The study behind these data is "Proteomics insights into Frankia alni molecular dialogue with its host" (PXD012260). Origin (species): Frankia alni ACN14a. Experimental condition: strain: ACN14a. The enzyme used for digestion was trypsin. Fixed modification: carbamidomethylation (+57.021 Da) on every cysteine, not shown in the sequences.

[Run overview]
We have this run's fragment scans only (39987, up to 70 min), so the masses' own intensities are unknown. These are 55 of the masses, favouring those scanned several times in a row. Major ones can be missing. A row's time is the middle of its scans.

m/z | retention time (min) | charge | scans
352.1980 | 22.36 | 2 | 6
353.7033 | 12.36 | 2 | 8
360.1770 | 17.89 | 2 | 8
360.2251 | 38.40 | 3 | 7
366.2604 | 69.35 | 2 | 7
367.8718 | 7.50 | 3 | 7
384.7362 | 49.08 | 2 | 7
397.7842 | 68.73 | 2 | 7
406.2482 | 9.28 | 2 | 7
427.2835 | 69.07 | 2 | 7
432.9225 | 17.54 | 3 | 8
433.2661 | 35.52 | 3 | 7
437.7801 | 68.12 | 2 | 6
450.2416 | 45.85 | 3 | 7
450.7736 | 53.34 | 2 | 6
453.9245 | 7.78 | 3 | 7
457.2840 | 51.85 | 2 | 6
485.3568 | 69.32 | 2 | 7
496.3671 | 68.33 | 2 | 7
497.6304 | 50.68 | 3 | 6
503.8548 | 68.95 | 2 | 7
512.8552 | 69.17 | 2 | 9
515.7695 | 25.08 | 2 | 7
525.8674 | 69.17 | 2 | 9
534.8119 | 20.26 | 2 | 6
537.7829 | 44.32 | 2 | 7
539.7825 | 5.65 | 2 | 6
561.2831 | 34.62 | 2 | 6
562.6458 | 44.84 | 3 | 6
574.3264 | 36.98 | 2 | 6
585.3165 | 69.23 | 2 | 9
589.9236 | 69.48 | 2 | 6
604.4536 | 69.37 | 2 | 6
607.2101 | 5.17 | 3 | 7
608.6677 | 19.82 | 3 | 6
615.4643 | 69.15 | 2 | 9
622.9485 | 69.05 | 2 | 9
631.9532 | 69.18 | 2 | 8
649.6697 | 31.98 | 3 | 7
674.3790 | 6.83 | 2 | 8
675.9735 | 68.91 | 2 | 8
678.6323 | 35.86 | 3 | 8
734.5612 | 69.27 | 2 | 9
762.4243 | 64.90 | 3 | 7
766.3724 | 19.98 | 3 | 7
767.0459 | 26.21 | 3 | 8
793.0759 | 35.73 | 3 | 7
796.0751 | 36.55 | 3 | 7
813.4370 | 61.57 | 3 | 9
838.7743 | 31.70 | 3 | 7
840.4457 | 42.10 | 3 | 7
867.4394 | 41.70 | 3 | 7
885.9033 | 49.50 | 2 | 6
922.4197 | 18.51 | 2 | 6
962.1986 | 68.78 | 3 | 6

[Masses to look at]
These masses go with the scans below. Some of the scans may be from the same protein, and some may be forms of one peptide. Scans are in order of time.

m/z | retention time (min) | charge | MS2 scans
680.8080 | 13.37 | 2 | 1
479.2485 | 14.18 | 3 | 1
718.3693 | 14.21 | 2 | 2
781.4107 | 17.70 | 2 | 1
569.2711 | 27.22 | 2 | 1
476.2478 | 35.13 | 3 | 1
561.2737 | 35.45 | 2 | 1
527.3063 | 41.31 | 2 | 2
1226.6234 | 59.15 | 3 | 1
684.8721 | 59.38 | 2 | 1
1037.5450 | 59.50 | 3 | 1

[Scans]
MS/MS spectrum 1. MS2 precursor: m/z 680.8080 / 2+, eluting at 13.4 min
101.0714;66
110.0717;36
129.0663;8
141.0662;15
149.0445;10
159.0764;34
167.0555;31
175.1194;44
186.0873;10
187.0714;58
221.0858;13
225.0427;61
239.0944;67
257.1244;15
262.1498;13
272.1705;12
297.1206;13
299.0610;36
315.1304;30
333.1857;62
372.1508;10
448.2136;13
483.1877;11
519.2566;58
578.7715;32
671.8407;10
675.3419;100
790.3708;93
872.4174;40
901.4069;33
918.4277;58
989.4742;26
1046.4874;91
Explained peaks:
y1: 175.12
y2: 262.15
y3: 333.19
y4: 448.21
y5: 519.26
y7: 675.34
y8: 790.37
y9: 918.43
y10: 989.47
y11: 1046.49
b2: 187.07
b3: 315.13
b4: 372.15
y9-NH3: 901.41
y12-H2O²⁺: 578.77
b3-H2O: 297.12
a2: 159.08
int GA: 129.07
int QG: 186.09
int QGA: 257.12
immonium Q: 101.07
Candidate peptides:
1) GEQGAQDGVADASR	high
Source protein: Outer membrane protein (FRAAL0749, Q0RSN8)

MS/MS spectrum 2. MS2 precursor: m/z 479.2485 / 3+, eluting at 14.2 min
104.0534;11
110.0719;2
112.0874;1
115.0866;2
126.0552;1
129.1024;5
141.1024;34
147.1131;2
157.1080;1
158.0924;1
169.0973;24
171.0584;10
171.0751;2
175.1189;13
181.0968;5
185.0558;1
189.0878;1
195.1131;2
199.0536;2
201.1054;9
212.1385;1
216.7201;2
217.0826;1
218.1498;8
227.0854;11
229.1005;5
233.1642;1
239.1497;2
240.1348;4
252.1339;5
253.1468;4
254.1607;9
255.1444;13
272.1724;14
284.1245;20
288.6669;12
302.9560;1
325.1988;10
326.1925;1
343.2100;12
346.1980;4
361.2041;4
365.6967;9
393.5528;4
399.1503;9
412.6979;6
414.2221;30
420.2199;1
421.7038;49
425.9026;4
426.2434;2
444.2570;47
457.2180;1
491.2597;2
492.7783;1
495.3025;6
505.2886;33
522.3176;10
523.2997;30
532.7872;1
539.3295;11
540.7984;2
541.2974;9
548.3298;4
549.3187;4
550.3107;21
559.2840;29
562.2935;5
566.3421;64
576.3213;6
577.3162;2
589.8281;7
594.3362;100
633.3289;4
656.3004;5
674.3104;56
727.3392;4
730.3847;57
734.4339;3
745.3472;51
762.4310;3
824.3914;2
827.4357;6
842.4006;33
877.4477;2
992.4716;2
Explained peaks:
y1: 175.12
y2: 272.17
y3: 343.21
y4: 444.26
y5: 559.28
y6: 674.31
y7: 745.35
y8: 842.40
y8²⁺: 421.70
y9²⁺: 457.22
b2: 254.16
b3: 325.20
b5: 523.30
b6: 594.34
b7²⁺: 346.20
b8: 762.43
b9: 877.45
b10: 992.47
y1-H2O: 157.11
y1-NH3: 158.09
y2-NH3: 255.14
y4-H2O: 426.24
y6-H2O: 656.30
y7-H2O: 727.34
y8-H2O: 824.39
y8-H2O²⁺: 412.70
b5-H2O: 505.29
b5-H2O²⁺: 253.15
b6-H2O: 576.32
b6-H2O²⁺: 288.67
a5: 495.30
a6: 566.34
a8: 734.43
int PA-CO: 141.10
int PA: 169.10
int DT-CO: 189.09
int DT: 217.08
int APA: 240.13
int PAD: 284.12
int PADD: 399.15
immonium R-NH3: 112.09
Candidate peptides:
1) RPAPTAPADDTAPR	high
Source protein: N-acetylglucosamine-6-phosphate deacetylase (nagD, Q0RCK1)

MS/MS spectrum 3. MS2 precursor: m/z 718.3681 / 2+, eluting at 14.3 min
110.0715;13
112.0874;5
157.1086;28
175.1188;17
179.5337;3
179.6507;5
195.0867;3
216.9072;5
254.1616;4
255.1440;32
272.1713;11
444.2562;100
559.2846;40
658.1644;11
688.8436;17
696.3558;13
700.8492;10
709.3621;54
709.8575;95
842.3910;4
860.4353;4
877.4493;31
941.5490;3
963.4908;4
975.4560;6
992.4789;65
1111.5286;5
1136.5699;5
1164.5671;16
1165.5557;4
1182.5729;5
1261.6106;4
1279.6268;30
The same neutral mass as scan 2, in a different charge state and at about the same time. Shared peaks include scan 2's b2, b9, b10, y1, y2, y4, y5 and y8.
Explained peaks:
y1: 175.12
y2: 272.17
y4: 444.26
y5: 559.28
y8: 842.39
y11: 1111.53
y12: 1182.57
y13: 1279.63
b2: 254.16
b9: 877.45
b10: 992.48
b12: 1164.57
b13: 1261.61
y1-H2O: 157.11
y2-NH3: 255.14
y12-NH3: 1165.56
b9-NH3: 860.44
b10-NH3: 975.46
a12: 1136.57
prec-H2O²⁺: 709.36
prec-NH3²⁺: 709.86
immonium R-NH3: 112.09
Candidate peptides:
1) RPAPTAPADDTAPR	high
Source protein: N-acetylglucosamine-6-phosphate deacetylase (nagD, Q0RCK1)

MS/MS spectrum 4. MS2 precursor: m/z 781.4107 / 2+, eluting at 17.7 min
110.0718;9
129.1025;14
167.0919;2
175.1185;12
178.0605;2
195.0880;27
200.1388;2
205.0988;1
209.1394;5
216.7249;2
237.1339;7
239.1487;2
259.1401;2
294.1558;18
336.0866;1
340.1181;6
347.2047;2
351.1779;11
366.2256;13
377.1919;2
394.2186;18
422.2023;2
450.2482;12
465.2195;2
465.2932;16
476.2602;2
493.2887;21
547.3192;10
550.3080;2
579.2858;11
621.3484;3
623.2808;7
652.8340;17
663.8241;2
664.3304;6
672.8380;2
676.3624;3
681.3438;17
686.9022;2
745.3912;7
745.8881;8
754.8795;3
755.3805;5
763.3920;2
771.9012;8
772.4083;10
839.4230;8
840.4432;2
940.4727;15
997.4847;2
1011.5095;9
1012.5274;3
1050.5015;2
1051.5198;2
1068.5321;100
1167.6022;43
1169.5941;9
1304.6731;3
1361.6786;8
Explained peaks: none
Candidate peptides: no confident match
Some peaks fit a peptide that may have been co-isolated: AKGHVGATYESIATR (2+), giving y1 175.12, b2 200.14, y3 347.20, b4 394.22, b5 493.29, y5 547.32, b6 550.31, b7 621.35, y6 676.36, y7 839.42, y8 940.47, y9 1011.51, y10 1068.53, y11 1167.60, y13 1361.68

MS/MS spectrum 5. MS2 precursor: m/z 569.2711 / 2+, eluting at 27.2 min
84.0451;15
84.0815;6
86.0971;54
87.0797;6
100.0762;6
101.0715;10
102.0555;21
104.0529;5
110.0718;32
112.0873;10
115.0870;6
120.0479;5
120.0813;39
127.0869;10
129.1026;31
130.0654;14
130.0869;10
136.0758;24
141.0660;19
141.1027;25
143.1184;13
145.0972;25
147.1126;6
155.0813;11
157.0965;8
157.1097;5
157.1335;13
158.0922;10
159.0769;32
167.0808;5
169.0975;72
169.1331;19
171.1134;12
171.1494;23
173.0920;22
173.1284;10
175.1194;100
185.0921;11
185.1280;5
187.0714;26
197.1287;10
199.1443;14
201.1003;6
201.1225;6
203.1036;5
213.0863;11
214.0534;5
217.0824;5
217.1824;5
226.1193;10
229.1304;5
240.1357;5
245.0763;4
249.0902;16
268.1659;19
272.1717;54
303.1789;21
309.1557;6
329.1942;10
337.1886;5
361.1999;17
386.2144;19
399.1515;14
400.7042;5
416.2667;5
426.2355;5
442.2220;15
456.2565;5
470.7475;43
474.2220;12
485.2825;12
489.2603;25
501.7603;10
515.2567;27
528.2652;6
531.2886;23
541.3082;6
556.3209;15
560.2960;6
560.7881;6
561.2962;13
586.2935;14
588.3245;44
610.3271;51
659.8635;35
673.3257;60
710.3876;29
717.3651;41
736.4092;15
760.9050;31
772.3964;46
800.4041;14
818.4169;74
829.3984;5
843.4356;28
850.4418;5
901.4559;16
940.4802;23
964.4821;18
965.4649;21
Explained peaks:
y1: 175.12
y2: 361.20
y3: 489.26
y4: 588.32
y5: 717.37
y6: 818.42
y7: 965.46
b2: 173.09
y1-H2O: 157.11
y1-NH3: 158.09
y6-H2O: 800.40
y6-H2O²⁺: 400.70
y7-CH4SO: 901.46
y7-H2O²⁺: 474.22
b2-H2O: 155.08
a2: 145.10
immonium E-H2O: 84.05
immonium Q: 101.07
immonium E: 102.06
immonium M: 104.05
immonium R-NH3: 112.09
Candidate peptides:
1) ATM(ox)TEVQWR	high
Source protein: Pyridoxamine 5'-phosphate oxidase N-terminal domain-containing protein (FRAAL3751, Q0RJB8)

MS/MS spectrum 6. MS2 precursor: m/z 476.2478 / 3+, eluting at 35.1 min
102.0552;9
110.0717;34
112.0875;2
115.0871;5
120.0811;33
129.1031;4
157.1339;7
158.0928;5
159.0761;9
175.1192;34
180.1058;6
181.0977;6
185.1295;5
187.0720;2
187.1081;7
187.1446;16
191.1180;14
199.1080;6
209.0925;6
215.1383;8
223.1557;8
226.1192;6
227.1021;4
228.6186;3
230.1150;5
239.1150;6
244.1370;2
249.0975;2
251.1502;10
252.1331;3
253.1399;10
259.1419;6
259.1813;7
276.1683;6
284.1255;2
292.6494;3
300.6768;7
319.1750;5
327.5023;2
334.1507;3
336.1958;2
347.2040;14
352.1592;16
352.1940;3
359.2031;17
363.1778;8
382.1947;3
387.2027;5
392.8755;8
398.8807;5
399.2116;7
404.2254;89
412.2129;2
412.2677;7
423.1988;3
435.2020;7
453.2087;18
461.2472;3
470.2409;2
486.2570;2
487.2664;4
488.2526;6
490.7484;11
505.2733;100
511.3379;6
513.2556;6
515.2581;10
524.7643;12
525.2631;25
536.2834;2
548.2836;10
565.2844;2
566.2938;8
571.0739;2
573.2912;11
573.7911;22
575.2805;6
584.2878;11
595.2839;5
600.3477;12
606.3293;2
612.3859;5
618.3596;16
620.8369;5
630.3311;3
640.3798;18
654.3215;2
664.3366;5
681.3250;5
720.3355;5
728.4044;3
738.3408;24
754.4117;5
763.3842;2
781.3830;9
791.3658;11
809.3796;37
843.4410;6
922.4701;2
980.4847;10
Explained peaks:
y1: 175.12
y2: 276.17
y3: 347.20
y4: 404.23
y5: 505.27
y5²⁺: 253.14
y6: 618.36
b3: 352.16
b4: 453.21
b5: 566.29
b6: 681.33
b7: 738.34
b8: 809.38
b9: 922.47
y1-NH3: 158.09
y2-NH3: 259.14
y4-NH3: 387.20
y5-H2O: 487.27
y5-NH3: 488.25
y5-H2O²⁺: 244.14
y6-H2O: 600.35
y6-H2O²⁺: 300.68
y7-H2O²⁺: 336.20
y8-H2O: 728.40
y9-H2O: 843.44
b3-H2O: 334.15
b4-H2O: 435.20
b5-H2O: 548.28
b7-H2O: 720.34
b8-H2O: 791.37
a2: 187.11
a8: 781.38
prec-H2O³⁺: 470.24
int AL-CO: 157.13
int TG: 159.08
int AL: 185.13
int TI-CO: 187.14
int TI: 215.14
int TGA: 230.12
int HT: 239.12
immonium H: 110.07
immonium R-NH3: 112.09
Candidate peptides:
1) DVHTIDGALTGATR	high
Source protein: N-acetylglucosamine-6-phosphate deacetylase (nagD, Q0RCK1)

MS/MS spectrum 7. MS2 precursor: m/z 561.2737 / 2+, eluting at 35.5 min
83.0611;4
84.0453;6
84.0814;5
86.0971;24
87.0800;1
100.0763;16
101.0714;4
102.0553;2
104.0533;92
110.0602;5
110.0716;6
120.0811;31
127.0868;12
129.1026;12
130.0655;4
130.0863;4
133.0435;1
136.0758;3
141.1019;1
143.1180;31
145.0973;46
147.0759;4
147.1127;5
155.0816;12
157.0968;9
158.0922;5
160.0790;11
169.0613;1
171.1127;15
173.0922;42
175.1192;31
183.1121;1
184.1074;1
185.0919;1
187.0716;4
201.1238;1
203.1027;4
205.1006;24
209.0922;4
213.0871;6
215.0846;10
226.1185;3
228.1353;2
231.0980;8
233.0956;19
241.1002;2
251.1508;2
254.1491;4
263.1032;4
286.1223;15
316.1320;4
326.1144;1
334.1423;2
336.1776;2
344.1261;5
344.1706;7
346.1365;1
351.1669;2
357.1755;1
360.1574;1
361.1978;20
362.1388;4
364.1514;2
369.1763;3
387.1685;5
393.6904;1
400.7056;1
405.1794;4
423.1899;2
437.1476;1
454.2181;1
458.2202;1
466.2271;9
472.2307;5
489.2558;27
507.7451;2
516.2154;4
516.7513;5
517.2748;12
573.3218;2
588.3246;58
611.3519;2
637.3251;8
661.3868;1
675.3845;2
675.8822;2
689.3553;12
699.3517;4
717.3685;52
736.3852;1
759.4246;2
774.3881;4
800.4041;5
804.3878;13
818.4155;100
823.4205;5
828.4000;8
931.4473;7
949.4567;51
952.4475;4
Against scan 5, the neutral mass is about 15.99 Da lighter. The peaks in common include scan 5's b2, y1, y2, y3, y4, y5 and y6. Moved by the same mass: scan 5's y7 to 949.46.
Explained peaks:
y1: 175.12
y2: 361.20
y3: 489.26
y4: 588.32
y5: 717.37
y6: 818.42
y7: 949.46
b2: 173.09
b4: 405.18
y1-NH3: 158.09
y2-NH3: 344.17
y3-NH3: 472.23
y5-H2O: 699.35
y6-H2O: 800.40
y6-H2O²⁺: 400.71
y7-H2O: 931.45
y7-H2O²⁺: 466.23
y8-H2O²⁺: 516.75
b2-H2O: 155.08
b3-H2O: 286.12
b4-H2O: 387.17
b5-H2O: 516.22
a2: 145.10
int TE-CO: 203.10
int TM-CO: 205.10
int TE-H2O: 213.09
int TM-H2O: 215.08
int VQ: 228.14
int TE: 231.10
int TM: 233.10
int TMT-H2O: 316.13
int TMT: 334.14
int MTE-H2O: 344.13
int EVQ: 357.18
int MTE: 362.14
immonium E-H2O: 84.05
immonium Q: 101.07
immonium E: 102.06
immonium M: 104.05
Candidate peptides:
1) ATMTEVQWR	high
Source protein: Pyridoxamine 5'-phosphate oxidase N-terminal domain-containing protein (FRAAL3751, Q0RJB8)

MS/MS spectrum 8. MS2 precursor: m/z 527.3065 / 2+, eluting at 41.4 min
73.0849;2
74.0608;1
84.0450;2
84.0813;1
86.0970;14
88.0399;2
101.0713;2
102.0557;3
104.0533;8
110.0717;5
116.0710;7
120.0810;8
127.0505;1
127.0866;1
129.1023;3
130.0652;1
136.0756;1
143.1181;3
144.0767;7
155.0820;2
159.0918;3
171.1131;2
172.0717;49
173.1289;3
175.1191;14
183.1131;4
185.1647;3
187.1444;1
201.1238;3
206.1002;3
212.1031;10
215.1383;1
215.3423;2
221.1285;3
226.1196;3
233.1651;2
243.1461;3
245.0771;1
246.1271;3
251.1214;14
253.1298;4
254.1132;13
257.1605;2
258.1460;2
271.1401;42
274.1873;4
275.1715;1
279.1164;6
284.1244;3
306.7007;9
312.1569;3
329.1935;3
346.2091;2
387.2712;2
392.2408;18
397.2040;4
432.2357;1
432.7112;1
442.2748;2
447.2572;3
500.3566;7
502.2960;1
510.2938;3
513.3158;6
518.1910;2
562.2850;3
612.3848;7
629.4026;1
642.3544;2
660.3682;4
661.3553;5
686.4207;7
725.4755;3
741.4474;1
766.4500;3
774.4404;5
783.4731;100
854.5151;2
Explained peaks:
y1: 175.12
y2: 274.19
y3: 387.27
y4: 500.36
y5: 629.40
y6: 686.42
y7: 783.47
y7²⁺: 392.24
b2: 172.07
b3: 271.14
y2-NH3: 257.16
y7-NH3: 766.45
b3-H2O: 253.13
b3-NH3: 254.11
a2: 144.08
a3: 243.15
int PG-CO: 127.09
int PG: 155.08
int PGE: 284.12
int PGELL: 510.29
immonium E-H2O: 84.05
immonium L/I: 86.10
immonium E: 102.06
Candidate peptides:
1) NGVPGELLVR	high
Source protein: Pyridoxamine 5'-phosphate oxidase N-terminal domain-containing protein (FRAAL3751, Q0RJB8)

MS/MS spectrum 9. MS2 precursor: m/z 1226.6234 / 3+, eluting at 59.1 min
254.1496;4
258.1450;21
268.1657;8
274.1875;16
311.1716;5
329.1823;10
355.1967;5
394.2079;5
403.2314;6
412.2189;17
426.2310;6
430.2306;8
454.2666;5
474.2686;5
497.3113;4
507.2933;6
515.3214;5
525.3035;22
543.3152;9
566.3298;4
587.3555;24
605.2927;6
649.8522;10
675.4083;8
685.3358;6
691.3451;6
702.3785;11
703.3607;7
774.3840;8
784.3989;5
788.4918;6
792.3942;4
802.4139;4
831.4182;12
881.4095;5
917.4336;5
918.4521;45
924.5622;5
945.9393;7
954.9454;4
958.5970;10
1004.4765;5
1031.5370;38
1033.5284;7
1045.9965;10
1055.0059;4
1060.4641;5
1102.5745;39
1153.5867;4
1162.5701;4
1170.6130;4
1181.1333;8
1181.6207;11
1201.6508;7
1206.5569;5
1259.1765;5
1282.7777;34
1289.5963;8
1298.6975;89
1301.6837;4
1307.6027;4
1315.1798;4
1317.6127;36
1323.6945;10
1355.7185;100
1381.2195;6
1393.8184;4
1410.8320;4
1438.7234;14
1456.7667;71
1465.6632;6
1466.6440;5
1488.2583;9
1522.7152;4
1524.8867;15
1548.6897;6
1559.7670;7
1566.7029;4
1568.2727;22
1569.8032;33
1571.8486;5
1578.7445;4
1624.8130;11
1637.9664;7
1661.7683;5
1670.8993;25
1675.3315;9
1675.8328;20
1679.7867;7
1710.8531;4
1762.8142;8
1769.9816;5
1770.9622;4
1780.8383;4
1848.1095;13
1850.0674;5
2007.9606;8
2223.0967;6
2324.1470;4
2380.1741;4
Explained peaks:
y2: 274.19
y3: 403.23
y4: 474.27
y5: 587.36
y6: 702.38
y7: 831.42
y8: 918.45
y9: 1031.54
y10: 1102.57
y11: 1201.65
y12: 1298.70
y12²⁺: 649.85
y13: 1355.72
y14: 1456.77
y16: 1670.90
y17: 1769.98
y22²⁺: 1181.13
y23²⁺: 1259.18
y24²⁺: 1323.69
y25²⁺: 1381.22
y26²⁺: 1438.72
y27²⁺: 1488.26
y28²⁺: 1568.27
y29²⁺: 1624.81
y30²⁺: 1675.33
y31²⁺: 1710.85
b3: 258.15
b4: 329.18
b5: 430.23
b6: 543.32
b8: 802.41
b9: 917.43
b12: 1317.61
b16²⁺: 881.41
b17²⁺: 954.95
b18: 2007.96
b18²⁺: 1004.48
b19²⁺: 1055.01
b22: 2380.17
y24-NH3²⁺: 1315.18
y28-NH3²⁺: 1559.77
b4-H2O: 311.17
b5-H2O: 412.22
b6-H2O: 525.30
b7-H2O: 685.34
b8-H2O: 784.40
b17-H2O²⁺: 945.94
b19-H2O²⁺: 1046.00
a6: 515.32
int GPV: 254.15
int PVA: 268.17
int TGPV: 355.20
int PPYSFV: 691.35
y30²⁺ iso1: 1675.83
Candidate peptides:
1) TGVATLCVDDERPPYSFVTLTGPVALSEDLAEVR	high
Source protein: Pyridoxamine 5'-phosphate oxidase N-terminal domain-containing protein (FRAAL3751, Q0RJB8)
Probable second peptide in the scan: GALFDTPIINQPQVGILGTGIVTK (2+), giving b6 605.29, y7 675.41, y8 788.49, y10 958.60, b11 1170.61, y13 1282.78, y14 1410.83, y15 1524.89, y16 1637.97, y18 1848.11

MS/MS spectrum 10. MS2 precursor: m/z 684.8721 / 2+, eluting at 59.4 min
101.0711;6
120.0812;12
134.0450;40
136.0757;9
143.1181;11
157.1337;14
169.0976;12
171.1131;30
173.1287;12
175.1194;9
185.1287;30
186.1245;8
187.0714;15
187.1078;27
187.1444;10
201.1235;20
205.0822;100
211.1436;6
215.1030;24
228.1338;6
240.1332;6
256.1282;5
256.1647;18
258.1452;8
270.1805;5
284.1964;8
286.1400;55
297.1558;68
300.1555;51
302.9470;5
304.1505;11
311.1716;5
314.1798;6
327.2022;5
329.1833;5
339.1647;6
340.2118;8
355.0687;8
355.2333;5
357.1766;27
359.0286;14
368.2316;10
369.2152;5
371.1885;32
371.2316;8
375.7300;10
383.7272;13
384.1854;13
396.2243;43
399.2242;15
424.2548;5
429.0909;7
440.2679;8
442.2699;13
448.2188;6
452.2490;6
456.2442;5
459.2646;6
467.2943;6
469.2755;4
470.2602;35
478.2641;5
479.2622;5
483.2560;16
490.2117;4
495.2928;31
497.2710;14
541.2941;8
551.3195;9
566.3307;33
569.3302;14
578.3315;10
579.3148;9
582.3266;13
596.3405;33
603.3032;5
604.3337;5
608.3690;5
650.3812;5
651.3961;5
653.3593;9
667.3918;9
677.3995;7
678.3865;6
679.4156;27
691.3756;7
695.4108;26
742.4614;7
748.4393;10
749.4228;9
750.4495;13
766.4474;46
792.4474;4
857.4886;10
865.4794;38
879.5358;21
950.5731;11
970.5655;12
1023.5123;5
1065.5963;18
Explained peaks:
y1: 134.05
y2: 205.08
y3: 304.15
y5: 490.21
y6: 603.30
b2: 201.12
b4: 369.22
b5: 497.27
b6: 596.34
b7: 695.41
b8: 766.45
b9: 879.54
b10: 950.57
b11: 1065.60
y2-H2O: 187.07
y3-H2O: 286.14
b5-H2O: 479.26
b6-H2O: 578.33
b6-NH3: 579.31
b7-H2O: 677.40
b7-NH3: 678.39
b8-H2O: 748.44
b8-NH3: 749.42
a2: 173.13
a3: 270.18
a5: 469.28
int SPA: 256.13
int ALA: 256.16
int VAL: 284.20
int PAQ: 297.16
int LAD: 300.16
int QVV: 327.20
int VALA: 355.23
int ADVA: 357.18
int SPAQ: 384.19
int PAQV: 396.22
int LADV: 399.22
int PAQVV: 495.29
int PAQVVA: 566.33
immonium Q: 101.07
Candidate peptides:
1) LSPAQVVALADVAD	high
Source protein: Pyridoxamine 5'-phosphate oxidase N-terminal domain-containing protein (FRAAL3751, Q0RJB8)

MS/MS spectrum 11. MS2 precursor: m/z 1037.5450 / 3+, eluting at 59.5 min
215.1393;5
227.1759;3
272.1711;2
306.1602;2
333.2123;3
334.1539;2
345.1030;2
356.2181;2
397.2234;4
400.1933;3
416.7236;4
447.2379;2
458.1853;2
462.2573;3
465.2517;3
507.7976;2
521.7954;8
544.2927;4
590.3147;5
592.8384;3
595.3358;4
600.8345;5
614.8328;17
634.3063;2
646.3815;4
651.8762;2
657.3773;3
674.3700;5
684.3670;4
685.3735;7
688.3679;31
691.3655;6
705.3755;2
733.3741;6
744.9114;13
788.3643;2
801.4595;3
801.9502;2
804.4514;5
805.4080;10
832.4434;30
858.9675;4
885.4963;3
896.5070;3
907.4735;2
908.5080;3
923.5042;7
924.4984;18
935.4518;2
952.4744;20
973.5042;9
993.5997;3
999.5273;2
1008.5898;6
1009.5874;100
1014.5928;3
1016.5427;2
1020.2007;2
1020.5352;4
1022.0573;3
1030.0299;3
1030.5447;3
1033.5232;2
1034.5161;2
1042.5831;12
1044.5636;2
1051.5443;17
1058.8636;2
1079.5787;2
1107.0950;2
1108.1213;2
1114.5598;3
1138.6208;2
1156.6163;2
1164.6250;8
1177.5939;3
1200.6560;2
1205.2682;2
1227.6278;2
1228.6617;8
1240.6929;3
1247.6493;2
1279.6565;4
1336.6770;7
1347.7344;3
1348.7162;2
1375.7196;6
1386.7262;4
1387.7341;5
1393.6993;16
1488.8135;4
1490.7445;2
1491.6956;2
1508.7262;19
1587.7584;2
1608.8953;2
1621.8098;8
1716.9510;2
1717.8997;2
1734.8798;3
Explained peaks:
y3: 333.21
y4: 462.26
y6: 590.31
y7: 691.37
y8: 805.41
y9: 952.47
y10: 1051.54
y11: 1164.63
y12: 1279.66
y13: 1336.68
y14: 1393.70
y15: 1508.73
y16: 1621.81
y17: 1734.88
y19²⁺: 1034.52
b4: 400.19
b6: 634.31
b7: 733.37
b8: 832.44
b8²⁺: 416.72
b9²⁺: 465.25
b10: 1042.58
b10²⁺: 521.80
b11: 1228.66
b11²⁺: 614.83
b12: 1375.72
b12²⁺: 688.37
b13: 1488.81
b13²⁺: 744.91
b14²⁺: 801.46
b15²⁺: 858.97
b18²⁺: 973.50
b20²⁺: 1079.58
y9-NH3: 935.45
y10-H2O: 1033.52
y15-NH3: 1491.70
b17-NH3²⁺: 907.47
a7: 705.38
a8: 804.45
a10: 1014.59
a12: 1347.73
int LL: 227.18
int WF-CO: 306.16
int WF: 334.15
int DGGD: 345.10
int PIW: 397.22
int IWF: 447.24
int PIWF: 544.29
int PIWFL: 657.38
Candidate peptides:
1) ADGRPHVVPIWFLLDGGDIVFNTGAESVK via the M+1 peak	high
Source protein: Pyridoxamine 5'-phosphate oxidase N-terminal domain-containing protein (FRAAL3751, Q0RJB8)

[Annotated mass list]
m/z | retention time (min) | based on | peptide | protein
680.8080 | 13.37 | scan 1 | GEQGAQDGVADASR | Outer membrane protein (Q0RSN8)
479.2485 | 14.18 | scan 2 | RPAPTAPADDTAPR | nagD
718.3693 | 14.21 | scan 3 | RPAPTAPADDTAPR | nagD
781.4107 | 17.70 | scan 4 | unassigned | -
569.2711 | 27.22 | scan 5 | ATM(ox)TEVQWR | Pyridoxamine 5'-phosphate oxidase N-terminal domain-containing protein (Q0RJB8)
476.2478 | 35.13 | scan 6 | DVHTIDGALTGATR | nagD
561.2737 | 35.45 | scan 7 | ATMTEVQWR | Pyridoxamine 5'-phosphate oxidase N-terminal domain-containing protein (Q0RJB8)
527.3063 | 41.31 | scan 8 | NGVPGELLVR | Pyridoxamine 5'-phosphate oxidase N-terminal domain-containing protein (Q0RJB8)
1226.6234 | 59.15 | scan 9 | TGVATLCVDDERPPYSFVTLTGPVALSEDLAEVR | Pyridoxamine 5'-phosphate oxidase N-terminal domain-containing protein (Q0RJB8)
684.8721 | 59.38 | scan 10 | LSPAQVVALADVAD | Pyridoxamine 5'-phosphate oxidase N-terminal domain-containing protein (Q0RJB8)
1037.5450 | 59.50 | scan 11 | ADGRPHVVPIWFLLDGGDIVFNTGAESVK via the M+1 peak | Pyridoxamine 5'-phosphate oxidase N-terminal domain-containing protein (Q0RJB8)

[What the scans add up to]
- Scans 2, 3 and 6: 2 peptides of N-acetylglucosamine-6-phosphate deacetylase (nagD, Q0RCK1). These scans cover residues 276-303 of its 308 residues.
- Scans 5, 7, 8, 9, 10 and 11: 5 peptides of Pyridoxamine 5'-phosphate oxidase N-terminal domain-containing protein (FRAAL3751, Q0RJB8). These scans cover residues 2-10, 27-55, 62-95 and 118-141 of its 141 residues.